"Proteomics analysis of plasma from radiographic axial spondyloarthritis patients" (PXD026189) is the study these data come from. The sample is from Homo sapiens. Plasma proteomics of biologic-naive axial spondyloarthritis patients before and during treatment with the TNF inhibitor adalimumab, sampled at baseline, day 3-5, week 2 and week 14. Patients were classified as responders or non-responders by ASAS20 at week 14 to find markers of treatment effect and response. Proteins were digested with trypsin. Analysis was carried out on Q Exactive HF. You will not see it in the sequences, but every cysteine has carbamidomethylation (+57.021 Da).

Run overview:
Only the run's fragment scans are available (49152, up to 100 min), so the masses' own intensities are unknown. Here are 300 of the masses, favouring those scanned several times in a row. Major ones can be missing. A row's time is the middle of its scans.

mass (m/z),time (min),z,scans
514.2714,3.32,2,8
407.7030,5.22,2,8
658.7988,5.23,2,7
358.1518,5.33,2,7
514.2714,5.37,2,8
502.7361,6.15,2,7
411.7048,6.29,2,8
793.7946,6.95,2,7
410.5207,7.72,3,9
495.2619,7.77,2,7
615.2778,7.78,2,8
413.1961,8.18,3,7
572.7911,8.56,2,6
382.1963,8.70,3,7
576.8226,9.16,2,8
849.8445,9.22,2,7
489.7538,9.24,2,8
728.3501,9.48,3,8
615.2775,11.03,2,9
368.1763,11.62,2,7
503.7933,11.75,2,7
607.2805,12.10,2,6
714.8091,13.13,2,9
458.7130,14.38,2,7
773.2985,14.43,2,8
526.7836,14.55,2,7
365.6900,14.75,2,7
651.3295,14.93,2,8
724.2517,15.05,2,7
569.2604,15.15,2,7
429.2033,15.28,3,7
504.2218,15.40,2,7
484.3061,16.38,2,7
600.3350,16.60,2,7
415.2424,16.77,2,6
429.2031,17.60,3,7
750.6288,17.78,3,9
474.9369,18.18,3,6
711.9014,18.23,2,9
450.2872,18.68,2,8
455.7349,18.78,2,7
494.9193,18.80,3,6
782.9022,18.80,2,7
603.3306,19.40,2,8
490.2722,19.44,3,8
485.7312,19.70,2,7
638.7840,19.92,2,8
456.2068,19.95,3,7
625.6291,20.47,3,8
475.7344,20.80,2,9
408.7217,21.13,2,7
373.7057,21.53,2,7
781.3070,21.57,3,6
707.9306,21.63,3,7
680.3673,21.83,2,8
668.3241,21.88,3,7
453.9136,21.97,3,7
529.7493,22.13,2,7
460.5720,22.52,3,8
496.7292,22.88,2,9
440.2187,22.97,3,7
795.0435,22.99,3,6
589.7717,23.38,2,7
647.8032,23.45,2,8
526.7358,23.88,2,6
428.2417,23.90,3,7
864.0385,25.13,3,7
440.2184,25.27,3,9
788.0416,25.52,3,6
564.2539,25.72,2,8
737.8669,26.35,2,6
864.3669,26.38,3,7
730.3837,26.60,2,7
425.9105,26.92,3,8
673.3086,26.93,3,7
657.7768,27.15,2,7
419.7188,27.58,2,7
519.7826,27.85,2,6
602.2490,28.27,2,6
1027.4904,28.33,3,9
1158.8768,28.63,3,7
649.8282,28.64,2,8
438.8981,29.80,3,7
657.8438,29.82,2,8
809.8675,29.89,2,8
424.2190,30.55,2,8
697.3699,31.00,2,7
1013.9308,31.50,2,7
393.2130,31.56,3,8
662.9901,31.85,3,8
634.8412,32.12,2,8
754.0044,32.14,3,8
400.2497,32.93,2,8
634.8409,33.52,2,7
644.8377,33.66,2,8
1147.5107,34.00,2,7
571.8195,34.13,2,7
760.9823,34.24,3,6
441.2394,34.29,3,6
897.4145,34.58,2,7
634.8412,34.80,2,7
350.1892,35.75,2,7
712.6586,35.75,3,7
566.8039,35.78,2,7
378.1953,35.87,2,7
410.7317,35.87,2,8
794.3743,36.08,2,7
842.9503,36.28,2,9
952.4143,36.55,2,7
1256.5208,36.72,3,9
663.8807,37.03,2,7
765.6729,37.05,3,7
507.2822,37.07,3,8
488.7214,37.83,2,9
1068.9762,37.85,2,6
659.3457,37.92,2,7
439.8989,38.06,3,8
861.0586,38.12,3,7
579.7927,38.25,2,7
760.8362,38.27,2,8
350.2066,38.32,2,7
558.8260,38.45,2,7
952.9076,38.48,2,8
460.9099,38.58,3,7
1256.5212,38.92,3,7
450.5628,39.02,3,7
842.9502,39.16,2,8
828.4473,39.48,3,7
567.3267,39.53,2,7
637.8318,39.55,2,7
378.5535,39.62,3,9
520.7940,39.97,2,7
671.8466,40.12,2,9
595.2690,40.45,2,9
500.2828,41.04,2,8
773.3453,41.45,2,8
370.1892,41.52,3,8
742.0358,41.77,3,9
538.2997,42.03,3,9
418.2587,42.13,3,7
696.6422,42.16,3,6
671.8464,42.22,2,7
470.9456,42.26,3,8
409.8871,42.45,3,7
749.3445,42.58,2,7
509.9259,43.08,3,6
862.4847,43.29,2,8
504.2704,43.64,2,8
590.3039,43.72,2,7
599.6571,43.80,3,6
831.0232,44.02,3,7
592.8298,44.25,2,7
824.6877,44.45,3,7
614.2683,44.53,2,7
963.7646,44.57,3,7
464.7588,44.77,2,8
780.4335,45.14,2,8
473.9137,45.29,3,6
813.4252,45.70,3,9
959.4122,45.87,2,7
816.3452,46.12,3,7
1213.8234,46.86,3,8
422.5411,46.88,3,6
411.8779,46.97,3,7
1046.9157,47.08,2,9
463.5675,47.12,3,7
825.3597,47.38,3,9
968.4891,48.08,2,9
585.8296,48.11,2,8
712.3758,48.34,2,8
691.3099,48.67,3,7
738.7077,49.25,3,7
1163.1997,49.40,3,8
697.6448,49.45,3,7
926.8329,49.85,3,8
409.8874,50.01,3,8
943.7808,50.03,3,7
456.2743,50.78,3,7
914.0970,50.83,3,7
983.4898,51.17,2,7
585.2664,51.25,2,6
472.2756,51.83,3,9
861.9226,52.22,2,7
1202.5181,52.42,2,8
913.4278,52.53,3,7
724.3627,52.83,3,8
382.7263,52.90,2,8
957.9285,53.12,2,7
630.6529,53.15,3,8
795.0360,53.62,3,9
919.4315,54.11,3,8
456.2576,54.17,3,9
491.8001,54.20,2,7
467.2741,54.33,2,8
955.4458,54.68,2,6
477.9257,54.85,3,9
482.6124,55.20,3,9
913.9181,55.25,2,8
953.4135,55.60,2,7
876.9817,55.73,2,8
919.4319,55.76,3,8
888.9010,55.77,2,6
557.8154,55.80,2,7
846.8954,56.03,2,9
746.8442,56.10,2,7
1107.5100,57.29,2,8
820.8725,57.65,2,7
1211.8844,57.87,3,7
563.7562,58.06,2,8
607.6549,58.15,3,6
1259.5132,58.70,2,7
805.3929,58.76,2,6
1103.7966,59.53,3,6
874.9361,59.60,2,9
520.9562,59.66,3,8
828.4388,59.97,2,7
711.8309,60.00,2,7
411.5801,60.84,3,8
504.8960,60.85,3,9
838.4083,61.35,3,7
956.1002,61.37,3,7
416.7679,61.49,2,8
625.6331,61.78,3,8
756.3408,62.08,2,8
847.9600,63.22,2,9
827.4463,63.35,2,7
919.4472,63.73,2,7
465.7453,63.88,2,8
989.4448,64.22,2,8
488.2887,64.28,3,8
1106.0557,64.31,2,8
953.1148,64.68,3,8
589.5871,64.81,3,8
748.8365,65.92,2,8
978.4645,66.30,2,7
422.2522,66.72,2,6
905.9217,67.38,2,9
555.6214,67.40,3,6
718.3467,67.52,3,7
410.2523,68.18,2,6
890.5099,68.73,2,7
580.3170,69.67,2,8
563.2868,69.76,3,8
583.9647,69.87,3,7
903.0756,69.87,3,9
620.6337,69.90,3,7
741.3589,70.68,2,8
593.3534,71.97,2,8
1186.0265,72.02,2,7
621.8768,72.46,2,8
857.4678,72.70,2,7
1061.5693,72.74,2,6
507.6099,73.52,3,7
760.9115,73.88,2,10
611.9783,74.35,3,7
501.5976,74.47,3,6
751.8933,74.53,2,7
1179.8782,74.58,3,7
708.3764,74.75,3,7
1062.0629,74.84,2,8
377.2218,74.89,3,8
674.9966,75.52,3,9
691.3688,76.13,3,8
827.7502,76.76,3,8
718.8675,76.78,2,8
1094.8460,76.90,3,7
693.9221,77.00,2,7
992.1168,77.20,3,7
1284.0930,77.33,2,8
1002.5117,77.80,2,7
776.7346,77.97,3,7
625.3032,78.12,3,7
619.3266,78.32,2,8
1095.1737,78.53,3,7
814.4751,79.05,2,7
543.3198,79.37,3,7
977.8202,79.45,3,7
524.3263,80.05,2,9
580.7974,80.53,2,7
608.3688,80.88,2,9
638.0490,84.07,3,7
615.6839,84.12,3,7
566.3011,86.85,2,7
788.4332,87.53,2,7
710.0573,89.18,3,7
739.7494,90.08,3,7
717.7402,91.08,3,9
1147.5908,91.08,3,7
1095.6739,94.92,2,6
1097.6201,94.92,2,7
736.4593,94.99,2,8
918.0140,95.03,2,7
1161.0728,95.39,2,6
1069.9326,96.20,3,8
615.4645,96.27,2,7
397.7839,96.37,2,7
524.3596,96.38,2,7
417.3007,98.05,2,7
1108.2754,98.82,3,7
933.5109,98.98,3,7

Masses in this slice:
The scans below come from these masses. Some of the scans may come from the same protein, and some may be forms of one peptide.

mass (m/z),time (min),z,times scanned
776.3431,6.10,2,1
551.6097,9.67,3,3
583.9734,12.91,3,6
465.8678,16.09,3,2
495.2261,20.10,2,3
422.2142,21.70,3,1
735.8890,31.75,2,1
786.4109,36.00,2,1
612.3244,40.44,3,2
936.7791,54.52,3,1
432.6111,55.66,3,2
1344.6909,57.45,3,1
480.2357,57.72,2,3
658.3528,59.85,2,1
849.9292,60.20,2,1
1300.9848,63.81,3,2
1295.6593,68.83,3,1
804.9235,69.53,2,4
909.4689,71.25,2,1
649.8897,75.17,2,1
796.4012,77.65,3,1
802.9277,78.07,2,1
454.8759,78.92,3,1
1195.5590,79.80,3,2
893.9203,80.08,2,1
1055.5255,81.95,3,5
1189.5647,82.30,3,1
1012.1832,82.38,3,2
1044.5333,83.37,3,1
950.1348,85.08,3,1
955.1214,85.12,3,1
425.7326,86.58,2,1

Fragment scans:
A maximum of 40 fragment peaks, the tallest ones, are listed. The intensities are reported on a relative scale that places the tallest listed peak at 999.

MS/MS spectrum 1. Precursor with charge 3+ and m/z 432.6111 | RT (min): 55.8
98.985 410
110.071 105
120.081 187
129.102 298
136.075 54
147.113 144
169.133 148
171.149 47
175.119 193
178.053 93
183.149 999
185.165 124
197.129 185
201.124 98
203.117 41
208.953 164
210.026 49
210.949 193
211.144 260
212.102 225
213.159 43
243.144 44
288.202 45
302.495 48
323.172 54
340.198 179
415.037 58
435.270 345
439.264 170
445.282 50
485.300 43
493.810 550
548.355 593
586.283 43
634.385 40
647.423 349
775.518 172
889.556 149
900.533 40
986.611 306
Likeliest peptide: VPIPNKVIFIR, 0.99
From: Alpha-2-macroglobulin (A2M, P01023)
Assignments:
98.985 410 ?
110.071 105 ?
120.081 187 imm F
129.102 298 ?
136.075 54 ?
147.113 144 ?
169.133 148 a2
171.149 47 ?
175.119 193 y1
178.053 93 ?
183.149 999 int. PI-CO
185.165 124 int. VI-CO
197.129 185 b2
201.124 98 ?
203.117 41 ?
208.953 164 ?
210.026 49 ?
210.949 193 ?
211.144 260 int. PI
212.102 225 int. PN
213.159 43 int. VI
243.144 44 int. NK
288.202 45 y2
302.495 48 ?
323.172 54 ?
340.198 179 int. PNK
415.037 58 ?
435.270 345 y3
439.264 170 int. PNKV
445.282 50 y7++
485.300 43 y8-NH3++
493.810 550 y8++
548.355 593 y4
586.283 43 ?
634.385 40 ?
647.423 349 y5
775.518 172 y6
889.556 149 y7
900.533 40 ?
986.611 306 y8

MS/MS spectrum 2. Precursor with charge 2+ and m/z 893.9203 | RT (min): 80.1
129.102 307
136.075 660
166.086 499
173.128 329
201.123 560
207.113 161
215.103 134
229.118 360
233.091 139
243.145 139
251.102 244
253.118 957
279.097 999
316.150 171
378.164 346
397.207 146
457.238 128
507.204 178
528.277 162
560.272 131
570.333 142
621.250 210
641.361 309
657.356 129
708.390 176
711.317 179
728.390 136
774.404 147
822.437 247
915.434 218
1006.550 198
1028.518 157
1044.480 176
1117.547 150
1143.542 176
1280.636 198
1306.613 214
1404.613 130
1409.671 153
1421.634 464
Likeliest peptide: YDVENCLANKVDLSF, 0.99
From: Alpha-2-macroglobulin (A2M, P01023)
Assignments:
129.102 307 ?
136.075 660 imm Y
166.086 499 y1
173.128 329 int. LS-CO
201.123 560 int. LS
207.113 161 ?
215.103 134 int. DV
229.118 360 int. VE
233.091 139 ?
243.145 139 int. NK
251.102 244 a2
253.118 957 y2
279.097 999 b2
316.150 171 int. DLS
378.164 346 b3
397.207 146 ?
457.238 128 int. NKVD
507.204 178 b4
528.277 162 ?
560.272 131 ?
570.333 142 ?
621.250 210 b5
641.361 309 ?
657.356 129 ?
708.390 176 y6
711.317 179 b12++
728.390 136 ?
774.404 147 ?
822.437 247 y7
915.434 218 ?
1006.550 198 y9
1028.518 157 ?
1044.480 176 ?
1117.547 150 ?
1143.542 176 ?
1280.636 198 y11
1306.613 214 b11
1404.613 130 b12-NH3
1409.671 153 y12
1421.634 464 b12

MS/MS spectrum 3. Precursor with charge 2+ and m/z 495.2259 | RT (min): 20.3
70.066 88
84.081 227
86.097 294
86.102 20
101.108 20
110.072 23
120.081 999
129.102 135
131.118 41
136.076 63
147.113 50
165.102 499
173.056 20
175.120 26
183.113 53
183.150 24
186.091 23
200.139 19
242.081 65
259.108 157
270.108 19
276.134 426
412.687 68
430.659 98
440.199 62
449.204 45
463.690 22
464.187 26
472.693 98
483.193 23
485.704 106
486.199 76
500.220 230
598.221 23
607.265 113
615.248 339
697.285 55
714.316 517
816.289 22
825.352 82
Likeliest peptide: FQVDNN[Ammonia-loss]NR, 0.25 / FQVDNNN[Ammonia-loss]R, 0.25 / FQVDN[Ammonia-loss]NNR, 0.25
From: Alpha-2-macroglobulin (A2M, P01023), if the peptide is right
Assignments (top candidate):
70.066 88 ?
84.081 227 ?
86.097 294 ?
86.102 20 ?
101.108 20 ?
110.072 23 ?
120.081 999 imm F
129.102 135 ?
131.118 41 ?
136.076 63 ?
147.113 50 ?
165.102 499 ?
173.056 20 ?
175.120 26 y1
183.113 53 ?
183.150 24 ?
186.091 23 ?
200.139 19 ?
242.081 65 ?
259.108 157 b2-NH3
270.108 19 ?
276.134 426 b2
412.687 68 y7-H2O++
430.659 98 ?
440.199 62 ?
449.204 45 ?
463.690 22 ?
464.187 26 ?
472.693 98 ?
483.193 23 y4-NH3
485.704 106 ?
486.199 76 ?
500.220 230 y4
598.221 23 y5-NH3
607.265 113 ?
615.248 339 y5
697.285 55 y6-NH3
714.316 517 y6
816.289 22 ?
825.352 82 y7-NH3

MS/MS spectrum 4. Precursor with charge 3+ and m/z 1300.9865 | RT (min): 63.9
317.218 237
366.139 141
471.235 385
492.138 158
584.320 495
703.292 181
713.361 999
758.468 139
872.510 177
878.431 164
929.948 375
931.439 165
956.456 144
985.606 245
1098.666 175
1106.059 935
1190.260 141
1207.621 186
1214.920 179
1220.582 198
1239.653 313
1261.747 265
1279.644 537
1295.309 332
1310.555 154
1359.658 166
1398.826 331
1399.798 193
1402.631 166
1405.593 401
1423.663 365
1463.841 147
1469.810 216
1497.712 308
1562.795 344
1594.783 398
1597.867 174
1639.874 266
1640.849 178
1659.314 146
Likeliest peptide: SFVHLEPM[Oxidation]SHELPCGHTQTVQAHYILNGGTLLGLK, 0.90
From: Alpha-2-macroglobulin (A2M, P01023)
Assignments:
317.218 237 y3
366.139 141 ?
471.235 385 b4
492.138 158 ?
584.320 495 b5
703.292 181 ?
713.361 999 b6
758.468 139 y8
872.510 177 y9
878.431 164 ?
929.948 375 ?
931.439 165 ?
956.456 144 ?
985.606 245 y10
1098.666 175 y11
1106.059 935 ?
1190.260 141 ?
1207.621 186 ?
1214.920 179 ?
1220.582 198 ?
1239.653 313 y23++
1261.747 265 y12
1279.644 537 ?
1295.309 332 prec-NH3+++
1310.555 154 ?
1359.658 166 b12-CH4SO
1398.826 331 y13
1399.798 193 ?
1402.631 166 ?
1405.593 401 ?
1423.663 365 b12
1463.841 147 ?
1469.810 216 ?
1497.712 308 ?
1562.795 344 y29-CH4SO++
1594.783 398 y29++
1597.867 174 ?
1639.874 266 ?
1640.849 178 ?
1659.314 146 y30++

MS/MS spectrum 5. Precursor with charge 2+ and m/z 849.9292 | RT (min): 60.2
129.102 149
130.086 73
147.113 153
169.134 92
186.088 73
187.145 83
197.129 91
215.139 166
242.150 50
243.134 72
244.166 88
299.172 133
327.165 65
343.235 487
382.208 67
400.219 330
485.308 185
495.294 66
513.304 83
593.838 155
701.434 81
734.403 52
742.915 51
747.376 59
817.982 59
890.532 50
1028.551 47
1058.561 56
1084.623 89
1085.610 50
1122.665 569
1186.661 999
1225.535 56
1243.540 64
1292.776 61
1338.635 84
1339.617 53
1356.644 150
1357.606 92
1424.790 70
Likeliest peptide: [Gln->pyro-Glu]-QEDMKGHFSISIPVK, 0.90
From: Alpha-2-macroglobulin (A2M, P01023)
Assignments:
129.102 149 y1-H2O
130.086 73 y1-NH3
147.113 153 y1
169.134 92 ?
186.088 73 ?
187.145 83 ?
197.129 91 ?
215.139 166 ?
242.150 50 ?
243.134 72 ?
244.166 88 ?
299.172 133 ?
327.165 65 ?
343.235 487 y3
382.208 67 ?
400.219 330 ?
485.308 185 ?
495.294 66 ?
513.304 83 ?
593.838 155 ?
701.434 81 ?
734.403 52 ?
742.915 51 ?
747.376 59 ?
817.982 59 ?
890.532 50 y8
1028.551 47 ?
1058.561 56 ?
1084.623 89 y10
1085.610 50 ?
1122.665 569 ?
1186.661 999 ?
1225.535 56 b11-H2O
1243.540 64 b11
1292.776 61 ?
1338.635 84 b12-H2O
1339.617 53 b12-NH3
1356.644 150 b12
1357.606 92 ?
1424.790 70 ?

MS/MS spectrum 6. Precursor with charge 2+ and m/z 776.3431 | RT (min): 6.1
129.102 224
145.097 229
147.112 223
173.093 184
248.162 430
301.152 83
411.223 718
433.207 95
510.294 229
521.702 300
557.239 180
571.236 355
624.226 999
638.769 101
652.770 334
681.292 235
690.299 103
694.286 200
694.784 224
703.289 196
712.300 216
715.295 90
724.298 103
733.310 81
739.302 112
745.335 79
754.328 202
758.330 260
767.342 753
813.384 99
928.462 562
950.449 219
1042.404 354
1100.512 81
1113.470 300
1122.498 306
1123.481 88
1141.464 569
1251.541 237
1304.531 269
Likeliest peptide: TAQEGDHGSHVYTK + a sodium ion in place of a proton (+21.982 Da) (site open), 0.90
From: Alpha-2-macroglobulin (A2M, P01023)
Assignments:
129.102 224 y1-H2O
145.097 229 a2
147.112 223 y1
173.093 184 b2
248.162 430 y2
301.152 83 b3
411.223 718 y3
433.207 95 ?
510.294 229 y4
521.702 300 b10++
557.239 180 ?
571.236 355 b11++
624.226 999 b6
638.769 101 ?
652.770 334 b12++
681.292 235 y12-H2O++
690.299 103 y12++
694.286 200 b13-H2O++
694.784 224 b13-NH3++
703.289 196 b13++
712.300 216 ?
715.295 90 ?
724.298 103 ?
733.310 81 ?
739.302 112 ?
745.335 79 ?
754.328 202 ?
758.330 260 ?
767.342 753 prec-H2O++
813.384 99 ?
928.462 562 y8
950.449 219 ?
1042.404 354 b10
1100.512 81 y10
1113.470 300 a11
1122.498 306 ?
1123.481 88 ?
1141.464 569 b11
1251.541 237 y11
1304.531 269 b12

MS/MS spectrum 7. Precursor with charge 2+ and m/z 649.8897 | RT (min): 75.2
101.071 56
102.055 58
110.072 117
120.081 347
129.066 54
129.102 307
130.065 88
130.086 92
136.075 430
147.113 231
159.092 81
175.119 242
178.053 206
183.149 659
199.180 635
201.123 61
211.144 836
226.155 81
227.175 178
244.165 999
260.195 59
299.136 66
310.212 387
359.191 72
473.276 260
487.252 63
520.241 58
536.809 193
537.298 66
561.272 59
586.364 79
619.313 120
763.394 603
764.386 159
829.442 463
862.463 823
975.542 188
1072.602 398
Likeliest peptide: LIPLVYIQDPK, 0.99
From: Alpha-2-macroglobulin (A2M, P01023)
Assignments:
101.071 56 imm Q
102.055 58 ?
110.072 117 ?
120.081 347 ?
129.066 54 ?
129.102 307 y1-H2O
130.065 88 ?
130.086 92 y1-NH3
136.075 430 imm Y
147.113 231 y1
159.092 81 ?
175.119 242 ?
178.053 206 ?
183.149 659 int. IP-CO
199.180 635 a2
201.123 61 ?
211.144 836 int. IP
226.155 81 y2-H2O
227.175 178 b2
244.165 999 y2
260.195 59 ?
299.136 66 ?
310.212 387 int. PLV
359.191 72 y3
473.276 260 int. PLVY
487.252 63 y4
520.241 58 int. YIQD
536.809 193 y9++
537.298 66 ?
561.272 59 ?
586.364 79 ?
619.313 120 ?
763.394 603 y6
764.386 159 ?
829.442 463 ?
862.463 823 y7
975.542 188 y8
1072.602 398 y9

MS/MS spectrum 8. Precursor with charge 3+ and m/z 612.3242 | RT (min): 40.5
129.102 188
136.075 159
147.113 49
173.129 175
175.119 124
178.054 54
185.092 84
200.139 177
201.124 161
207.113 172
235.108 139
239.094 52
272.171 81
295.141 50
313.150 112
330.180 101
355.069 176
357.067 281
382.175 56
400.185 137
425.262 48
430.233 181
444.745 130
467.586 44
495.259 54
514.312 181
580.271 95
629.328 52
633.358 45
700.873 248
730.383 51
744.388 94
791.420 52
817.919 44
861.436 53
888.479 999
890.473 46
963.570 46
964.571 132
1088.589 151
Likeliest peptide: LSFSPSQSLPASHAHLR, 0.99
From: Alpha-2-macroglobulin (A2M, P01023)
Assignments:
129.102 188 ?
136.075 159 ?
147.113 49 ?
173.129 175 a2
175.119 124 y1
178.054 54 ?
185.092 84 int. SP
200.139 177 ?
201.124 161 b2
207.113 172 int. SF-CO
235.108 139 int. SF
239.094 52 ?
272.171 81 ?
295.141 50 int. PSQ-H2O
313.150 112 int. PSQ
330.180 101 b3-H2O
355.069 176 ?
357.067 281 ?
382.175 56 ?
400.185 137 int. SPSQ
425.262 48 y3
430.233 181 ?
444.745 130 y8++
467.586 44 ?
495.259 54 ?
514.312 181 ?
580.271 95 ?
629.328 52 ?
633.358 45 y5
700.873 248 y13++
730.383 51 ?
744.388 94 y14++
791.420 52 y7
817.919 44 y15++
861.436 53 y16++
888.479 999 y8
890.473 46 ?
963.570 46 ?
964.571 132 ?
1088.589 151 y10

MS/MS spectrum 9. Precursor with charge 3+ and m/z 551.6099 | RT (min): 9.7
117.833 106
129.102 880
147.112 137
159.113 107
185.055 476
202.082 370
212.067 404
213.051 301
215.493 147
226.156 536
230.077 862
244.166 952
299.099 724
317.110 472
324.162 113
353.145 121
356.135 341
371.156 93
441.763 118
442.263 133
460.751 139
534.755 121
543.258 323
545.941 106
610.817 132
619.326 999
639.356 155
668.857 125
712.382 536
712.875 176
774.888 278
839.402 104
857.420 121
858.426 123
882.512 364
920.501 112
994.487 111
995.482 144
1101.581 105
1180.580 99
Likeliest peptide: DNSVHW[Dioxidation]ERPQKPK, 0.85
From: Alpha-2-macroglobulin (A2M, P01023)
Assignments:
117.833 106 ?
129.102 880 y1-H2O
147.112 137 y1
159.113 107 ?
185.055 476 ?
202.082 370 a2
212.067 404 b2-H2O
213.051 301 b2-NH3
215.493 147 ?
226.156 536 y2-H2O
230.077 862 b2
244.166 952 y2
299.099 724 b3-H2O
317.110 472 b3
324.162 113 ?
353.145 121 ?
356.135 341 int. HW[Dioxidation]
371.156 93 ?
441.763 118 y7++
442.263 133 y7++ M+1
460.751 139 ?
534.755 121 ?
543.258 323 ?
545.941 106 prec-NH3+++
610.817 132 y9-NH3++
619.326 999 y9++
639.356 155 ?
668.857 125 y10++
712.382 536 y11++
712.875 176 ?
774.888 278 ?
839.402 104 ?
857.420 121 ?
858.426 123 ?
882.512 364 y7
920.501 112 ?
994.487 111 ?
995.482 144 ?
1101.581 105 ?
1180.580 99 ?

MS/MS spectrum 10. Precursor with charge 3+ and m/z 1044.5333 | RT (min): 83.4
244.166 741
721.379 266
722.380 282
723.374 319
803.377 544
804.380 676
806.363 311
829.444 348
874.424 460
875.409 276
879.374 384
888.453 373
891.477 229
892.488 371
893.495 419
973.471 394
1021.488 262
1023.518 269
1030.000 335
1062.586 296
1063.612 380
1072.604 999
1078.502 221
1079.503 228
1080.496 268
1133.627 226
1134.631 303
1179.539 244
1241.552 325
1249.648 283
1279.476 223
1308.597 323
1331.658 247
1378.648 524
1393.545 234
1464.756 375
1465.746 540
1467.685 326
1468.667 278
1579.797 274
Likeliest peptide: no peptide assigned

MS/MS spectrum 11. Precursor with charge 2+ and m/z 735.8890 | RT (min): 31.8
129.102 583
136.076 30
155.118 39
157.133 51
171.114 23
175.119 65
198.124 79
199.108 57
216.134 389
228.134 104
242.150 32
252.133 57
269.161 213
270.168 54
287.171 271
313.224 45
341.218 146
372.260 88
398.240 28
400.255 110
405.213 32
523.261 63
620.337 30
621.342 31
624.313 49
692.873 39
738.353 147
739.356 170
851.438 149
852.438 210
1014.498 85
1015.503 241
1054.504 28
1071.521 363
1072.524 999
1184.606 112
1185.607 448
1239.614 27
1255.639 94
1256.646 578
Likeliest peptide: SKAIGYLNTGYQR, 0.99
From: Alpha-2-macroglobulin (A2M, P01023)
Assignments:
129.102 583 ?
136.076 30 imm Y
155.118 39 ?
157.133 51 ?
171.114 23 ?
175.119 65 y1
198.124 79 b2-H2O
199.108 57 b2-NH3
216.134 389 b2
228.134 104 ?
242.150 32 int. AIG
252.133 57 ?
269.161 213 b3-H2O
270.168 54 ?
287.171 271 b3
313.224 45 int. KAI
341.218 146 ?
372.260 88 a4
398.240 28 ?
400.255 110 b4
405.213 32 int. AIGY
523.261 63 y4
620.337 30 b6
621.342 31 ?
624.313 49 y5
692.873 39 ?
738.353 147 y6
739.356 170 ?
851.438 149 y7
852.438 210 ?
1014.498 85 y8
1015.503 241 ?
1054.504 28 y9-NH3
1071.521 363 y9
1072.524 999 ?
1184.606 112 y10
1185.607 448 ?
1239.614 27 ?
1255.639 94 y11
1256.646 578 ?

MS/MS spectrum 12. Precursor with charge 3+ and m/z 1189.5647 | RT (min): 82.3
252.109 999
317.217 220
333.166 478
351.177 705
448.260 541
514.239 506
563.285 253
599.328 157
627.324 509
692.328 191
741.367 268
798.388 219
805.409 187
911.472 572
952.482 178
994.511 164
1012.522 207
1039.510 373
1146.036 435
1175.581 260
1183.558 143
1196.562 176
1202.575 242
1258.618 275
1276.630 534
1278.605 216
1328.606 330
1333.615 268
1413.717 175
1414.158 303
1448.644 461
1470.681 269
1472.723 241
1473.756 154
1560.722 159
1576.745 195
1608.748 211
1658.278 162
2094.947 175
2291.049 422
Likeliest peptide: HNVYINGITYTPVSSTNEKDMYSFLEDMGLK, 0.99
From: Alpha-2-macroglobulin (A2M, P01023)
Assignments:
252.109 999 b2
317.217 220 y3
333.166 478 b3-H2O
351.177 705 b3
448.260 541 y4
514.239 506 b4
563.285 253 y5
599.328 157 a5
627.324 509 b5
692.328 191 y6
741.367 268 b6
798.388 219 b7
805.409 187 y7
911.472 572 b8
952.482 178 y8
994.511 164 b9-H2O
1012.522 207 b9
1039.510 373 y9
1146.036 435 y20++
1175.581 260 b10
1183.558 143 prec-H2O+++
1196.562 176 y21++
1202.575 242 y10
1258.618 275 b11-H2O
1276.630 534 b11
1278.605 216 ?
1328.606 330 y23++
1333.615 268 y11
1413.717 175 ?
1414.158 303 ?
1448.644 461 y12
1470.681 269 y26++
1472.723 241 ?
1473.756 154 ?
1560.722 159 ?
1576.745 195 y13
1608.748 211 y28++
1658.278 162 y29++
2094.947 175 y18
2291.049 422 y20

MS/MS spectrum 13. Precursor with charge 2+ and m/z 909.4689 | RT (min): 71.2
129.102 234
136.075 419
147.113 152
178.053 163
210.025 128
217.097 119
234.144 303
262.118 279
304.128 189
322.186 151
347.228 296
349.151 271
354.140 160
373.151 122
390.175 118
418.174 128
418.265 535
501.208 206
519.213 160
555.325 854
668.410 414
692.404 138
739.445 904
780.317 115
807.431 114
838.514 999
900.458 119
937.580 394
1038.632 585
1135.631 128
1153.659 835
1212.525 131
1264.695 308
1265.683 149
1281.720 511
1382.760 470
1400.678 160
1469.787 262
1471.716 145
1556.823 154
Likeliest peptide: GGFSSTQDTVVALHALSK, 0.99
From: Alpha-2-macroglobulin (A2M, P01023)
Assignments:
129.102 234 y1-H2O
136.075 419 ?
147.113 152 y1
178.053 163 ?
210.025 128 ?
217.097 119 ?
234.144 303 y2
262.118 279 b3
304.128 189 ?
322.186 151 int. ALH
347.228 296 y3
349.151 271 b4
354.140 160 ?
373.151 122 ?
390.175 118 ?
418.174 128 b5-H2O
418.265 535 y4
501.208 206 ?
519.213 160 b6-H2O
555.325 854 y5
668.410 414 y6
692.404 138 ?
739.445 904 y7
780.317 115 b8
807.431 114 ?
838.514 999 y8
900.458 119 prec-H2O++
937.580 394 y9
1038.632 585 y10
1135.631 128 ?
1153.659 835 y11
1212.525 131 ?
1264.695 308 y12-NH3
1265.683 149 ?
1281.720 511 y12
1382.760 470 y13
1400.678 160 b14
1469.787 262 y14
1471.716 145 b15
1556.823 154 y15

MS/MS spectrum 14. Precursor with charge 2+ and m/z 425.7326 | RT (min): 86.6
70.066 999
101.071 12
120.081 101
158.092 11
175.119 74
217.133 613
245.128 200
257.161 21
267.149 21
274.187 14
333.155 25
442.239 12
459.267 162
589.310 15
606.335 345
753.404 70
Likeliest peptide: PFFGQVR, 0.99
From: Alpha-2-macroglobulin (A2M, P01023)
Assignments:
70.066 999 imm P
101.071 12 imm Q
120.081 101 imm F
158.092 11 y1-NH3
175.119 74 y1
217.133 613 a2
245.128 200 b2
257.161 21 y2-NH3
267.149 21 ?
274.187 14 y2
333.155 25 int. FGQ
442.239 12 y4-NH3
459.267 162 y4
589.310 15 y5-NH3
606.335 345 y5
753.404 70 y6

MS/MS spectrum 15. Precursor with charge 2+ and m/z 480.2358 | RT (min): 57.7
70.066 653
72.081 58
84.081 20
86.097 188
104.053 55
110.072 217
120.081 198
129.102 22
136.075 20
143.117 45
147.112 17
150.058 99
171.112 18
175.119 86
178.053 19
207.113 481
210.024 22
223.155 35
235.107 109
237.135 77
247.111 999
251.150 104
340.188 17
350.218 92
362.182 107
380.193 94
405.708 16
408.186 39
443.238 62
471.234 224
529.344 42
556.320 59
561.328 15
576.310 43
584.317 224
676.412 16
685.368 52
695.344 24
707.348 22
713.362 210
Compared with scan 4, this peptide measures about 2941.48 Da lighter. Recurring here: that scan's b4, b5 and b6.
Likeliest peptide: SFVHLEPM, 0.95
From: Alpha-2-macroglobulin (A2M, P01023)
Assignments:
70.066 653 imm P
72.081 58 imm V
84.081 20 ?
86.097 188 imm L/I
104.053 55 imm M
110.072 217 imm H
120.081 198 imm F
129.102 22 ?
136.075 20 ?
143.117 45 ?
147.112 17 ?
150.058 99 y1
171.112 18 ?
175.119 86 ?
178.053 19 ?
207.113 481 a2
210.024 22 ?
223.155 35 int. HL-CO
235.107 109 b2
237.135 77 int. VH
247.111 999 y2
251.150 104 int. HL
340.188 17 int. LEP
350.218 92 int. VHL
362.182 107 int. HLE-H2O
380.193 94 int. HLE
405.708 16 b7++
408.186 39 ?
443.238 62 a4
471.234 224 b4
529.344 42 ?
556.320 59 a5
561.328 15 ?
576.310 43 ?
584.317 224 b5
676.412 16 ?
685.368 52 a6
695.344 24 b6-H2O
707.348 22 y6-H2O
713.362 210 b6

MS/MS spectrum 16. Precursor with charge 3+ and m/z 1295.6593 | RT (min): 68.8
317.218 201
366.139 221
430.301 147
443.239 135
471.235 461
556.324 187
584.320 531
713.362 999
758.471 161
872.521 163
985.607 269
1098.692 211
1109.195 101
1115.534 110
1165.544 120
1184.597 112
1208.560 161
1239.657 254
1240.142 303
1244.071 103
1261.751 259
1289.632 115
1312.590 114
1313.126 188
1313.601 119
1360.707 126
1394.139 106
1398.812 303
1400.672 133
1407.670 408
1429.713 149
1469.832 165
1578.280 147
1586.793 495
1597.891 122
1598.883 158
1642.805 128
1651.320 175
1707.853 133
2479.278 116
Against scan 4, this peptide measures about 15.98 Da lighter. Shared peaks include scan 4's b6, y3, y8, y9, y10, y12, y13 and y23++. Moved by the same mass, divided by the ion's charge: that scan's b12 to 1407.670, y29++ to 1586.793, y30++ to 1651.320.
Likeliest peptide: SFVHLEPMSHELPCGHTQTVQAHYILNGGTLLGLK, 0.90
From: Alpha-2-macroglobulin (A2M, P01023)
Assignments:
317.218 201 y3
366.139 221 ?
430.301 147 y4
443.239 135 a4
471.235 461 b4
556.324 187 a5
584.320 531 b5
713.362 999 b6
758.471 161 y8
872.521 163 y9
985.607 269 y10
1098.692 211 y11
1109.195 101 ?
1115.534 110 ?
1165.544 120 b10
1184.597 112 y32+++
1208.560 161 b21++
1239.657 254 y23++
1240.142 303 ?
1244.071 103 b22++
1261.751 259 y12
1289.632 115 prec-H2O+++
1312.590 114 b23++
1313.126 188 ?
1313.601 119 ?
1360.707 126 y25++
1394.139 106 b24++
1398.812 303 y13
1400.672 133 ?
1407.670 408 b12
1429.713 149 ?
1469.832 165 y14
1578.280 147 y29-NH3++
1586.793 495 y29++
1597.891 122 y15
1598.883 158 y15 M+1
1642.805 128 y30-NH3++
1651.320 175 y30++
1707.853 133 y31++
2479.278 116 ?

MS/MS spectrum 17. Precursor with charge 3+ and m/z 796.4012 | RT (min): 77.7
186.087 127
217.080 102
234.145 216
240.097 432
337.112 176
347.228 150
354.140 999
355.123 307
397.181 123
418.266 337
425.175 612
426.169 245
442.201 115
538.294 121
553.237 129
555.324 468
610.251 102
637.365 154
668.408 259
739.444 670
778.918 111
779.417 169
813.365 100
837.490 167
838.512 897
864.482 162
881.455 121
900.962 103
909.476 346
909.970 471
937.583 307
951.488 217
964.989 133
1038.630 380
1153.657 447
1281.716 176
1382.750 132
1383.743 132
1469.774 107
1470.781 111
Compared with scan 13, the neutral mass is about 569.26 Da heavier. Shared peaks include scan 13's y6, y7, y8, y9, y10, y11, y12 and y13.
Likeliest peptide: QQNAQGGFSSTQDTVVALHALSK, 0.99
From: Alpha-2-macroglobulin (A2M, P01023)
Assignments:
186.087 127 int. NA
217.080 102 int. DT
234.145 216 y2
240.097 432 b2-NH3
337.112 176 ?
347.228 150 y3
354.140 999 b3-NH3
355.123 307 ?
397.181 123 ?
418.266 337 y4
425.175 612 b4-NH3
426.169 245 ?
442.201 115 b4
538.294 121 y5-NH3
553.237 129 b5-NH3
555.324 468 y5
610.251 102 b6-NH3
637.365 154 ?
668.408 259 y6
739.444 670 y7
778.918 111 y15++
779.417 169 y15++ M+1
813.365 100 b8-H2O
837.490 167 ?
838.512 897 y8
864.482 162 ?
881.455 121 ?
900.962 103 y18-NH3++
909.476 346 y18++
909.970 471 y18++ M+1
937.583 307 y9
951.488 217 ?
964.989 133 y19-NH3++
1038.630 380 y10
1153.657 447 y11
1281.716 176 y12
1382.750 132 y13
1383.743 132 y13 M+1
1469.774 107 ?
1470.781 111 ?

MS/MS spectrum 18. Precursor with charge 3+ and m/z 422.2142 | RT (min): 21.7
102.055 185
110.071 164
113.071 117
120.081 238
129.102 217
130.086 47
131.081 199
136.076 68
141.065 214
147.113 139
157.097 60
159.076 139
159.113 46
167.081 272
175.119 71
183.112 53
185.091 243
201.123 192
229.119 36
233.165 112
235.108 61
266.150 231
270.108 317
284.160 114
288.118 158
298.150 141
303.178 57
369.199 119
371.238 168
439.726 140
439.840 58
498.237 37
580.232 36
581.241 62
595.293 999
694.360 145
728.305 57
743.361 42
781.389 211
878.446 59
Likeliest peptide: GTEVPSVPEHGR, 0.99
From: Alpha-2-macroglobulin (A2M, P01023)
Assignments:
102.055 185 imm E
110.071 164 imm H
113.071 117 ?
120.081 238 ?
129.102 217 ?
130.086 47 ?
131.081 199 a2
136.076 68 ?
141.065 214 b2-H2O
147.113 139 ?
157.097 60 int. PS-CO
159.076 139 b2
159.113 46 ?
167.081 272 int. PS-H2O
175.119 71 y1
183.112 53 ?
185.091 243 int. PS
201.123 192 int. EV-CO
229.119 36 int. EV
233.165 112 ?
235.108 61 ?
266.150 231 int. VPS-H2O
270.108 317 b3-H2O
284.160 114 int. VPS
288.118 158 b3
298.150 141 y5++
303.178 57 ?
369.199 119 y3
371.238 168 ?
439.726 140 y8++
439.840 58 ?
498.237 37 y4
580.232 36 ?
581.241 62 ?
595.293 999 y5
694.360 145 y6
728.305 57 ?
743.361 42 ?
781.389 211 y7
878.446 59 y8

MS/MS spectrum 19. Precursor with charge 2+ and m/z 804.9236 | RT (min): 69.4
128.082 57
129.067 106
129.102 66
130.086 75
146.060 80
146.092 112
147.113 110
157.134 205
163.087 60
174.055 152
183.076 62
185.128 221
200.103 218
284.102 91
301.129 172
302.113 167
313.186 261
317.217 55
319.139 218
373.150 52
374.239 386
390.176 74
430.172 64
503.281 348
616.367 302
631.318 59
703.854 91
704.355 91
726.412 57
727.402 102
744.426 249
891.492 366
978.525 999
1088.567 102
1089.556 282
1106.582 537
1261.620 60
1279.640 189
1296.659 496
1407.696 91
Likeliest peptide: IAQW[Trp->Kynurenin]QSFQLEGGLK, 0.90
From: Alpha-2-macroglobulin (A2M, P01023)
Assignments:
128.082 57 ?
129.067 106 ?
129.102 66 y1-H2O
130.086 75 y1-NH3
146.060 80 ?
146.092 112 ?
147.113 110 y1
157.134 205 a2
163.087 60 ?
174.055 152 ?
183.076 62 ?
185.128 221 b2
200.103 218 int. AQ
284.102 91 ?
301.129 172 ?
302.113 167 ?
313.186 261 b3
317.217 55 y3
319.139 218 int. QW[Trp->Kynurenin]
373.150 52 ?
374.239 386 y4
390.176 74 int. AQW[Trp->Kynurenin]
430.172 64 ?
503.281 348 y5
616.367 302 y6
631.318 59 b5
703.854 91 y12-H2O++
704.355 91 y12-NH3++
726.412 57 y7-H2O
727.402 102 y7-NH3
744.426 249 y7
891.492 366 y8
978.525 999 y9
1088.567 102 ?
1089.556 282 ?
1106.582 537 ?
1261.620 60 ?
1279.640 189 y11-NH3
1296.659 496 y11
1407.696 91 y12-NH3

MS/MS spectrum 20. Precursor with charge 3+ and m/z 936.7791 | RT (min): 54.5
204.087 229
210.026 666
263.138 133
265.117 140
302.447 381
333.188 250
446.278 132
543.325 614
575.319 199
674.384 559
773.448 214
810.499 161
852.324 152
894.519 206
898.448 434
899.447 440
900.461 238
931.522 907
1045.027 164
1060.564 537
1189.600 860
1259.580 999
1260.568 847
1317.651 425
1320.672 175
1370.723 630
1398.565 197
Likeliest peptide: EYEM[Oxidation]KLHTEAQ[Deamidated]IQEEGTVVELTGR isolated at M+1, 0.35 / EYEM[Oxidation]KLHTEAQ[Deamidated]IQ[Deamidated]EEGTVVELTGR, 0.35 / EYEM[Oxidation]KLHTEAQIQ[Deamidated]EEGTVVELTGR isolated at M+1, 0.10
From: Alpha-2-macroglobulin (A2M, P01023)
Assignments (top candidate):
204.087 229 ?
210.026 666 ?
263.138 133 ?
265.117 140 a2
302.447 381 ?
333.188 250 y3
446.278 132 y4
543.325 614 ?
575.319 199 y5
674.384 559 y6
773.448 214 y7
810.499 161 ?
852.324 152 ?
894.519 206 ?
898.448 434 ?
899.447 440 ?
900.461 238 ?
931.522 907 y9
1045.027 164 ?
1060.564 537 y10
1189.600 860 y11
1259.580 999 ?
1260.568 847 ?
1317.651 425 y12
1320.672 175 ?
1370.723 630 ?
1398.565 197 ?

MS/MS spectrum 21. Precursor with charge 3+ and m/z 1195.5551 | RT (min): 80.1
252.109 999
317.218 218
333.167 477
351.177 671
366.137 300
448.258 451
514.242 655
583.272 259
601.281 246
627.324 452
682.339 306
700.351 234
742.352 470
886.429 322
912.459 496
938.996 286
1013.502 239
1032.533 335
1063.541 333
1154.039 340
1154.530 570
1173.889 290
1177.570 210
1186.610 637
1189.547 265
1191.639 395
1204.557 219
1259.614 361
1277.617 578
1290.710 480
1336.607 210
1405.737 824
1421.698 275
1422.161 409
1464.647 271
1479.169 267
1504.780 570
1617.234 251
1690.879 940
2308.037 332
Compared with scan 12, this peptide measures about 17.97 Da heavier. Shared peaks include that scan's b2, b3, b4, b5, y3 and y4.
Likeliest peptide: HNVYIN[Deamidated]GITYTPVSSTN[Deamidated]EKDM[Oxidation]YSFLEDMGLK, 0.90
From: Alpha-2-macroglobulin (A2M, P01023)
Assignments:
252.109 999 b2
317.218 218 y3
333.167 477 b3-H2O
351.177 671 b3
366.137 300 ?
448.258 451 y4
514.242 655 b4
583.272 259 ?
601.281 246 ?
627.324 452 b5
682.339 306 ?
700.351 234 ?
742.352 470 b6
886.429 322 ?
912.459 496 b8
938.996 286 ?
1013.502 239 b9
1032.533 335 ?
1063.541 333 ?
1154.039 340 ?
1154.530 570 y20++
1173.889 290 ?
1177.570 210 ?
1186.610 637 ?
1189.547 265 prec-H2O+++
1191.639 395 ?
1204.557 219 ?
1259.614 361 b11-H2O
1277.617 578 b11
1290.710 480 ?
1336.607 210 ?
1405.737 824 ?
1421.698 275 ?
1422.161 409 y25++
1464.647 271 y12
1479.169 267 ?
1504.780 570 ?
1617.234 251 ?
1690.879 940 ?
2308.037 332 y20

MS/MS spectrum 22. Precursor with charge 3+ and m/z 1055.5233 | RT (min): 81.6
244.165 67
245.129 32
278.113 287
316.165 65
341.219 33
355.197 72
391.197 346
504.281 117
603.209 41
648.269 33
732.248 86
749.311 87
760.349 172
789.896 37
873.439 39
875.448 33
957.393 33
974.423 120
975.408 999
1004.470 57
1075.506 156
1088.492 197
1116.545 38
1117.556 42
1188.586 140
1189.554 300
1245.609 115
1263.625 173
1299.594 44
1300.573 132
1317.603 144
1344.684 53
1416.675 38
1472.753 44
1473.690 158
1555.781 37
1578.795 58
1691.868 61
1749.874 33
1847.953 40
Likeliest peptide: YNILPEKEEFPFALGVQTLPQ[Deamidated]TCDEPK, 0.98
From: Alpha-2-macroglobulin (A2M, P01023)
Assignments:
244.165 67 y2
245.129 32 int. FP
278.113 287 b2
316.165 65 int. PFA
341.219 33 int. NIL
355.197 72 y3-H2O
391.197 346 b3
504.281 117 b4
603.209 41 int. PQ[Deamidated]TCD
648.269 33 y5
732.248 86 int. PQ[Deamidated]TCDE
749.311 87 y6
760.349 172 int. PEKEEF
789.896 37 b13++
873.439 39 ?
875.448 33 ?
957.393 33 y8-H2O
974.423 120 ?
975.408 999 y8
1004.470 57 ?
1075.506 156 ?
1088.492 197 y9
1116.545 38 b9
1117.556 42 b9 M+1
1188.586 140 ?
1189.554 300 ?
1245.609 115 b10-H2O
1263.625 173 b10
1299.594 44 y11-H2O
1300.573 132 y11-NH3
1317.603 144 y11
1344.684 53 ?
1416.675 38 y12
1472.753 44 ?
1473.690 158 y13
1555.781 37 ?
1578.795 58 b13
1691.868 61 b14
1749.874 33 ?
1847.953 40 b16

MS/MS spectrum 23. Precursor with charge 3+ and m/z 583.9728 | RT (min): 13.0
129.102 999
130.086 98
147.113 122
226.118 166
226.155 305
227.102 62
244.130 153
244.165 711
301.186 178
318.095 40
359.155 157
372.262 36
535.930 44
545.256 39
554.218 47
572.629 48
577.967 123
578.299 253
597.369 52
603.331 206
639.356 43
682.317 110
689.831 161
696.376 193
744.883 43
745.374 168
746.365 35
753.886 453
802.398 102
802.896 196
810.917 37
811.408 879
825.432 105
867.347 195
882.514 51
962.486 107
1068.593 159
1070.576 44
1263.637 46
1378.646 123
Relative to scan 9, this peptide measures about 97.09 Da heavier. Recurring here: that scan's y1, y2 and y7.
Likeliest peptide: KDN[Deamidated]SVHWERPQKPK, 0.99
From: Alpha-2-macroglobulin (A2M, P01023)
Assignments:
129.102 999 y1-H2O
130.086 98 y1-NH3
147.113 122 y1
226.118 166 b2-H2O
226.155 305 y2-H2O
227.102 62 b2-NH3
244.130 153 b2
244.165 711 y2
301.186 178 ?
318.095 40 int. DN[Deamidated]S
359.155 157 b3
372.262 36 y3
535.930 44 ?
545.256 39 b5
554.218 47 ?
572.629 48 ?
577.967 123 prec-H2O+++
578.299 253 prec-NH3+++
597.369 52 y5
603.331 206 y9++
639.356 43 ?
682.317 110 b6
689.831 161 b11++
696.376 193 y11++
744.883 43 ?
745.374 168 b12-NH3++
746.365 35 ?
753.886 453 b12++
802.398 102 b13++
802.896 196 y13-NH3++
810.917 37 ?
811.408 879 y13++
825.432 105 ?
867.347 195 ?
882.514 51 y7
962.486 107 ?
1068.593 159 y8
1070.576 44 ?
1263.637 46 ?
1378.646 123 b11

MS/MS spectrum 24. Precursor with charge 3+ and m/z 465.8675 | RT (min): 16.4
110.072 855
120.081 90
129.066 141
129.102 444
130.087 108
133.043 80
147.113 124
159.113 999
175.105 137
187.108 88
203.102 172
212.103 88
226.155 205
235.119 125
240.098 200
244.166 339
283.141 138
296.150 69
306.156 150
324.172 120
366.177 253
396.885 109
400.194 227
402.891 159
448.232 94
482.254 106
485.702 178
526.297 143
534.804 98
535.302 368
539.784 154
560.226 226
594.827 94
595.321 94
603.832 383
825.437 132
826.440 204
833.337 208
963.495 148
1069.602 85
Likeliest peptide: EQAPHCICAN[Ammonia-loss]GR, 0.40
From: Alpha-2-macroglobulin (A2M, P01023), if the peptide is right
Assignments:
110.072 855 imm H
120.081 90 ?
129.066 141 ?
129.102 444 ?
130.087 108 ?
133.043 80 imm C(cam)
147.113 124 ?
159.113 999 ?
175.105 137 ?
187.108 88 ?
203.102 172 ?
212.103 88 ?
226.155 205 ?
235.119 125 ?
240.098 200 b2-H2O
244.166 339 ?
283.141 138 ?
296.150 69 ?
306.156 150 int. APH
324.172 120 ?
366.177 253 ?
396.885 109 ?
400.194 227 y4
402.891 159 ?
448.232 94 ?
482.254 106 ?
485.702 178 y8++
526.297 143 ?
534.804 98 ?
535.302 368 ?
539.784 154 ?
560.226 226 y5
594.827 94 ?
595.321 94 ?
603.832 383 ?
825.437 132 ?
826.440 204 ?
833.337 208 y7
963.495 148 ?
1069.602 85 ?

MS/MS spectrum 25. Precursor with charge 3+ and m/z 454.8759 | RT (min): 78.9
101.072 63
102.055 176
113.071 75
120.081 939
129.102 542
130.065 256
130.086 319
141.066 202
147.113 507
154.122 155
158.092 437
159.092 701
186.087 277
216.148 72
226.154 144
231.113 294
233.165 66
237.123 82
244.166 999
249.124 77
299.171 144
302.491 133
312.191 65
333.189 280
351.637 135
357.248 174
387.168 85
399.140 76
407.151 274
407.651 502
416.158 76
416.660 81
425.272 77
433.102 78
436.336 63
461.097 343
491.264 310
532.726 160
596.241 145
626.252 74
Likeliest peptide: NALFCLESAWK + an aluminium ion in place of three protons (+23.958 Da) (site open), 0.90
From: Alpha-2-macroglobulin (A2M, P01023)
Assignments:
101.072 63 ?
102.055 176 ?
113.071 75 ?
120.081 939 imm F
129.102 542 y1-H2O
130.065 256 ?
130.086 319 y1-NH3
141.066 202 ?
147.113 507 y1
154.122 155 ?
158.092 437 a2
159.092 701 imm W
186.087 277 b2
216.148 72 ?
226.154 144 ?
231.113 294 ?
233.165 66 ?
237.123 82 ?
244.166 999 ?
249.124 77 ?
299.171 144 b3
302.491 133 ?
312.191 65 ?
333.189 280 y2
351.637 135 ?
357.248 174 ?
387.168 85 ?
399.140 76 ?
407.151 274 ?
407.651 502 ?
416.158 76 ?
416.660 81 ?
425.272 77 ?
433.102 78 ?
436.336 63 ?
461.097 343 ?
491.264 310 y4
532.726 160 y8++
596.241 145 ?
626.252 74 y5-H2O

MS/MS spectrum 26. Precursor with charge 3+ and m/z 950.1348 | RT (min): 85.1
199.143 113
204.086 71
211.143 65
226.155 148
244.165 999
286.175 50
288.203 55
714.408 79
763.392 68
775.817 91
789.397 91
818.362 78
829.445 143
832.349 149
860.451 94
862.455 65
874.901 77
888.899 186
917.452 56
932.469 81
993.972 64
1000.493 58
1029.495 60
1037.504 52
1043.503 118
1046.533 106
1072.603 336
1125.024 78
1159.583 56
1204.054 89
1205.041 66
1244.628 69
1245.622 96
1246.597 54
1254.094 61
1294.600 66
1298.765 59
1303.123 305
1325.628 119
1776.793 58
Likeliest peptide: VVSMDENFHPLNELIPLVYIQDPK + a calcium ion in place of two protons (+37.947 Da) (site open), 0.40
From: Alpha-2-macroglobulin (A2M, P01023), if the peptide is right
Assignments:
199.143 113 b2
204.086 71 ?
211.143 65 int. PL
226.155 148 y2-H2O
244.165 999 y2
286.175 50 b3
288.203 55 ?
714.408 79 y12++
763.392 68 y6
775.817 91 b13++
789.397 91 ?
818.362 78 ?
829.445 143 ?
832.349 149 b14++
860.451 94 ?
862.455 65 y7
874.901 77 ?
888.899 186 b15++
917.452 56 ?
932.469 81 ?
993.972 64 b17++
1000.493 58 ?
1029.495 60 ?
1037.504 52 ?
1043.503 118 b18++
1046.533 106 ?
1072.603 336 y9
1125.024 78 b19++
1159.583 56 ?
1204.054 89 ?
1205.041 66 ?
1244.628 69 ?
1245.622 96 b21++
1246.597 54 ?
1254.094 61 ?
1294.600 66 b22-NH3++
1298.765 59 y11
1303.123 305 b22++
1325.628 119 y22++
1776.793 58 b15

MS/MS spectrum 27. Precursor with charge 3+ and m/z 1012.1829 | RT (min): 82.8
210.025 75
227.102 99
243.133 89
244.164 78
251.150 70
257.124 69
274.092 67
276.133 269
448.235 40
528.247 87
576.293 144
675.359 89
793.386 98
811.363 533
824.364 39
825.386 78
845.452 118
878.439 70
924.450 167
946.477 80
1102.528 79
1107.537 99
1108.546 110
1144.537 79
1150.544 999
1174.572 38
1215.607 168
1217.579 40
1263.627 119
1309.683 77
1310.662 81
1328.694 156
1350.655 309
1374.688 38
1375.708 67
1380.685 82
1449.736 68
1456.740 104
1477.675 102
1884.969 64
Likeliest peptide: FQVDN[Deamidated]NNRLLLQQVSLPELPGEYSMK isolated at M+1, 0.45 / FQVDNNN[Deamidated]RLLLQQ[Deamidated]VSLPELPGEYSMK, 0.15 / FQVDN[Deamidated]NNRLLLQQ[Deamidated]VSLPELPGEYSMK, 0.15 / FQVDNN[Deamidated]NRLLLQQ[Deamidated]VSLPELPGEYSMK, 0.10
From: Alpha-2-macroglobulin (A2M, P01023)
Assignments (top candidate):
210.025 75 ?
227.102 99 int. PE
243.133 89 int. EL
244.164 78 ?
251.150 70 ?
257.124 69 int. QQ
274.092 67 ?
276.133 269 b2
448.235 40 ?
528.247 87 y4
576.293 144 ?
675.359 89 ?
793.386 98 ?
811.363 533 y7
824.364 39 ?
825.386 78 ?
845.452 118 ?
878.439 70 ?
924.450 167 y8
946.477 80 ?
1102.528 79 b9
1107.537 99 ?
1108.546 110 ?
1144.537 79 ?
1150.544 999 y10
1174.572 38 ?
1215.607 168 b10
1217.579 40 ?
1263.627 119 y11
1309.683 77 ?
1310.662 81 ?
1328.694 156 b11
1350.655 309 y12
1374.688 38 ?
1375.708 67 ?
1380.685 82 ?
1449.736 68 y13
1456.740 104 b12
1477.675 102 ?
1884.969 64 ?

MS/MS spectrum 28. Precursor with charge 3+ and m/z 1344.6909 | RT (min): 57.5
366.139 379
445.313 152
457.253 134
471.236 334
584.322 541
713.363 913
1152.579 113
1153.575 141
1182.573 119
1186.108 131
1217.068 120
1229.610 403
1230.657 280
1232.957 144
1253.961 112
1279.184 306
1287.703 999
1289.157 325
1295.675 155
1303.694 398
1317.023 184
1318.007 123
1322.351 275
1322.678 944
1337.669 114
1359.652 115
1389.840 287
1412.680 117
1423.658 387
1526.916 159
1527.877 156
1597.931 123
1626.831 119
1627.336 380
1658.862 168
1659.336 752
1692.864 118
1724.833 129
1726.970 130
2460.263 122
Likeliest peptide: SFVHLEPM[Oxidation]SHELPCGHTQTVQAHYILNGGTLLGLKK isolated at M+3, 0.55
From: Alpha-2-macroglobulin (A2M, P01023), if the peptide is right
Assignments:
366.139 379 ?
445.313 152 y4
457.253 134 ?
471.236 334 b4
584.322 541 b5
713.363 913 b6
1152.579 113 ?
1153.575 141 ?
1182.573 119 ?
1186.108 131 ?
1217.068 120 ?
1229.610 403 ?
1230.657 280 ?
1232.957 144 ?
1253.961 112 ?
1279.184 306 ?
1287.703 999 ?
1289.157 325 ?
1295.675 155 ?
1303.694 398 y24++
1317.023 184 ?
1318.007 123 ?
1322.351 275 prec-CH4SO+++
1322.678 944 prec-CH4SO+++ M+1
1337.669 114 prec-H2O+++
1359.652 115 ?
1389.840 287 y13
1412.680 117 ?
1423.658 387 b12
1526.916 159 y14
1527.877 156 ?
1597.931 123 y15
1626.831 119 ?
1627.336 380 ?
1658.862 168 y30++
1659.336 752 ?
1692.864 118 ?
1724.833 129 ?
1726.970 130 ?
2460.263 122 ?

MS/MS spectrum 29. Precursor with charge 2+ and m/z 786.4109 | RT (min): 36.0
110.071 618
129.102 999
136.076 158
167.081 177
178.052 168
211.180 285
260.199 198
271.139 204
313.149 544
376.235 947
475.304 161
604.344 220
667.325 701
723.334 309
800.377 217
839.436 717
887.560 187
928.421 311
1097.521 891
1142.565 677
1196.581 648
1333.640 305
Likeliest peptide: [Delta:H(2)C(2)]-LVHVEEPHTETVR, 0.35
From: Alpha-2-macroglobulin (A2M, P01023), if the peptide is right
Assignments:
110.071 618 imm H
129.102 999 ?
136.076 158 ?
167.081 177 ?
178.052 168 ?
211.180 285 a2
260.199 198 ?
271.139 204 ?
313.149 544 ?
376.235 947 b3
475.304 161 b4
604.344 220 b5
667.325 701 y11++
723.334 309 ?
800.377 217 ?
839.436 717 y7
887.560 187 ?
928.421 311 ?
1097.521 891 y9
1142.565 677 ?
1196.581 648 y10
1333.640 305 y11

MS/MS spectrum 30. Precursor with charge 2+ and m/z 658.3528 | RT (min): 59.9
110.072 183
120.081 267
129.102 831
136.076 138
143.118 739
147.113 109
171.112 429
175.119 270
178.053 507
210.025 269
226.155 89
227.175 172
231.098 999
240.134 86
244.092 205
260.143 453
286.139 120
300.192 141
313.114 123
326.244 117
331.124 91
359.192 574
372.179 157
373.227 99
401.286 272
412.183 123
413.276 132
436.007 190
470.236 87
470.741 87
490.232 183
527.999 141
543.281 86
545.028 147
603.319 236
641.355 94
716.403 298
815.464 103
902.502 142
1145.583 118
Likeliest peptide: AVDQSVLLMKPD, 0.99
From: Alpha-2-macroglobulin (A2M, P01023)
Assignments:
110.072 183 ?
120.081 267 ?
129.102 831 ?
136.076 138 ?
143.118 739 a2
147.113 109 ?
171.112 429 b2
175.119 270 ?
178.053 507 ?
210.025 269 ?
226.155 89 int. KP
227.175 172 int. LL
231.098 999 y2
240.134 86 ?
244.092 205 int. DQ
260.143 453 int. MK
286.139 120 b3
300.192 141 int. SVL
313.114 123 int. DQS-H2O
326.244 117 int. VLL
331.124 91 int. DQS
359.192 574 y3
372.179 157 ?
373.227 99 int. LMK
401.286 272 ?
412.183 123 ?
413.276 132 int. SVLL
436.007 190 ?
470.236 87 ?
470.741 87 ?
490.232 183 y4
527.999 141 ?
543.281 86 ?
545.028 147 ?
603.319 236 y5
641.355 94 ?
716.403 298 y6
815.464 103 y7
902.502 142 y8
1145.583 118 y10

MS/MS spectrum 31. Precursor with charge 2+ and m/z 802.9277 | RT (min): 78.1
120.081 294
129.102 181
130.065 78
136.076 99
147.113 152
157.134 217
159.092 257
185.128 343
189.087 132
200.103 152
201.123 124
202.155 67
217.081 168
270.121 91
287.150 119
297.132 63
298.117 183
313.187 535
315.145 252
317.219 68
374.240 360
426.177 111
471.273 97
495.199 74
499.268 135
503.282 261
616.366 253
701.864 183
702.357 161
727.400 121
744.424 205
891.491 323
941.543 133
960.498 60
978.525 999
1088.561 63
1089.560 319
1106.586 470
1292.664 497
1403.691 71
Compared with scan 19, the neutral mass is about 3.99 Da lighter. The peaks in common include scan 19's y1, y3, y4, y5, y6, y7, y8 and y9. Moved by the same mass: scan 19's y11 to 1292.664.
Likeliest peptide: IAQWQSFQLEGGLK, 0.99
From: Alpha-2-macroglobulin (A2M, P01023)
Assignments:
120.081 294 imm F
129.102 181 y1-H2O
130.065 78 ?
136.076 99 ?
147.113 152 y1
157.134 217 a2
159.092 257 imm W
185.128 343 b2
189.087 132 ?
200.103 152 int. AQ
201.123 124 ?
202.155 67 ?
217.081 168 ?
270.121 91 ?
287.150 119 int. QW-CO
297.132 63 ?
298.117 183 ?
313.187 535 b3
315.145 252 int. QW
317.219 68 y3
374.240 360 y4
426.177 111 ?
471.273 97 a4
495.199 74 ?
499.268 135 b4
503.282 261 y5
616.366 253 y6
701.864 183 y12-H2O++
702.357 161 y12-NH3++
727.400 121 y7-NH3
744.424 205 y7
891.491 323 y8
941.543 133 ?
960.498 60 ?
978.525 999 y9
1088.561 63 ?
1089.560 319 y10-NH3
1106.586 470 y10
1292.664 497 y11
1403.691 71 y12-NH3

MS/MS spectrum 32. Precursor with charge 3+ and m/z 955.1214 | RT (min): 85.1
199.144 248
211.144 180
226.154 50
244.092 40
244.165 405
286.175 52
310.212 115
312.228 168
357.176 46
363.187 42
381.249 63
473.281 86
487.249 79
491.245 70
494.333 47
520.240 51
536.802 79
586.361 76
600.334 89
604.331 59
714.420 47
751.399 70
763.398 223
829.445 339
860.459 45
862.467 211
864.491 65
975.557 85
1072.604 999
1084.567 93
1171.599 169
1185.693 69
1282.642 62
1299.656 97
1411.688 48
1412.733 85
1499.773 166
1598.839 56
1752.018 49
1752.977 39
Against scan 7, this peptide measures about 1564.58 Da heavier. The peaks in common include scan 7's y2, y4, y6, y7, y8, y9 and y9++.
Likeliest peptide: VVSMDENFHPLNELIPLVYIQDPK plus an iron(III) ion in place of three protons (+52.911 Da), site not determined, 0.90
From: Alpha-2-macroglobulin (A2M, P01023)
Assignments:
199.144 248 b2
211.144 180 int. PL
226.154 50 y2-H2O
244.092 40 int. NE
244.165 405 y2
286.175 52 b3
310.212 115 int. PLV
312.228 168 ?
357.176 46 int. LNE
363.187 42 ?
381.249 63 ?
473.281 86 ?
487.249 79 y4
491.245 70 ?
494.333 47 ?
520.240 51 int. YIQD
536.802 79 y9++
586.361 76 int. PLVYI
600.334 89 y5
604.331 59 ?
714.420 47 y12++
751.399 70 ?
763.398 223 y6
829.445 339 ?
860.459 45 ?
862.467 211 y7
864.491 65 ?
975.557 85 y8
1072.604 999 y9
1084.567 93 ?
1171.599 169 ?
1185.693 69 y10
1282.642 62 ?
1299.656 97 ?
1411.688 48 ?
1412.733 85 ?
1499.773 166 ?
1598.839 56 ?
1752.018 49 y15
1752.977 39 ?

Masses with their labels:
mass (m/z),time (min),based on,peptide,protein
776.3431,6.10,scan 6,TAQEGDHGSHVYTK + a sodium ion in place of a proton (+21.982 Da) (site open),A2M
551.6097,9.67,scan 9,DNSVHW[Dioxidation]ERPQKPK,A2M
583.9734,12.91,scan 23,KDN[Deamidated]SVHWERPQKPK,A2M
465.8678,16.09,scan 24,EQAPHCICAN[Ammonia-loss]GR (only a guess),"A2M, if the peptide is right"
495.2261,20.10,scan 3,FQVDNN[Ammonia-loss]NR (only a guess),"A2M, if the peptide is right"
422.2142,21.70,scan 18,GTEVPSVPEHGR,A2M
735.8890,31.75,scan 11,SKAIGYLNTGYQR,A2M
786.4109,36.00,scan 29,[Delta:H(2)C(2)]-LVHVEEPHTETVR (only a guess),"A2M, if the peptide is right"
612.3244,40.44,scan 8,LSFSPSQSLPASHAHLR,A2M
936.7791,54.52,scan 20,EYEM[Oxidation]KLHTEAQ[Deamidated]IQEEGTVVELTGR isolated at M+1 (uncertain),A2M
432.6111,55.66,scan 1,VPIPNKVIFIR,A2M
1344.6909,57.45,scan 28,SFVHLEPM[Oxidation]SHELPCGHTQTVQAHYILNGGTLLGLKK isolated at M+3 (uncertain),"A2M, if the peptide is right"
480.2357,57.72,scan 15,SFVHLEPM,A2M
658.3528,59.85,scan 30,AVDQSVLLMKPD,A2M
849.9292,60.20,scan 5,[Gln->pyro-Glu]-QEDMKGHFSISIPVK,A2M
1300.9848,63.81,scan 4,SFVHLEPM[Oxidation]SHELPCGHTQTVQAHYILNGGTLLGLK,A2M
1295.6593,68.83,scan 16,SFVHLEPMSHELPCGHTQTVQAHYILNGGTLLGLK,A2M
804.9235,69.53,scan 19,IAQW[Trp->Kynurenin]QSFQLEGGLK,A2M
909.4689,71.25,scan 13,GGFSSTQDTVVALHALSK,A2M
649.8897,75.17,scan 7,LIPLVYIQDPK,A2M
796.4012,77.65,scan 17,QQNAQGGFSSTQDTVVALHALSK,A2M
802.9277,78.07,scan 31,IAQWQSFQLEGGLK,A2M
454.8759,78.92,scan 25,"NALFCLESAWK, carrying an aluminium ion in place of three protons (+23.958 Da) at an undetermined site",A2M
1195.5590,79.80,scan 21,HNVYIN[Deamidated]GITYTPVSSTN[Deamidated]EKDM[Oxidation]YSFLEDMGLK,A2M
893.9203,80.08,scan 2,YDVENCLANKVDLSF,A2M
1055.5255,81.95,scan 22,YNILPEKEEFPFALGVQTLPQ[Deamidated]TCDEPK,A2M
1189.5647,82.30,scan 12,HNVYINGITYTPVSSTNEKDMYSFLEDMGLK,A2M
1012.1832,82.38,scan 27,FQVDN[Deamidated]NNRLLLQQVSLPELPGEYSMK isolated at M+1 (modification uncertain),A2M
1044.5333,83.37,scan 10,not assigned,-
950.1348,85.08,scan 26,VVSMDENFHPLNELIPLVYIQDPK with a calcium ion in place of two protons (+37.947 Da); the site is not settled (only a guess),"A2M, if the peptide is right"
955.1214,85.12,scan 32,VVSMDENFHPLNELIPLVYIQDPK with an iron(III) ion in place of three protons (+52.911 Da) (unlocalised),A2M
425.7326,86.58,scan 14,PFFGQVR,A2M

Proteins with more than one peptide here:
- Scans 1, 2, 4, 5, 6, 7, 8, 9, 11, 12, 13, 14, 15, 16, 17, 18, 19, 20, 21, 22, 23, 25, 27, 30, 31 and 32: 23 peptides of Alpha-2-macroglobulin (A2M, P01023). These scans cover residues 148-171, 175-188, 315-338, 364-370, 377-387, 457-491, 517-531, 558-586, 599-610, 646-676, 884-895, 1002-1014, 1123-1147, 1177-1190, 1241-1263, 1290-1315 and 1330-1356 of its 1474 residues. Scans 3, 24, 26, 28 and 29 may belong here too.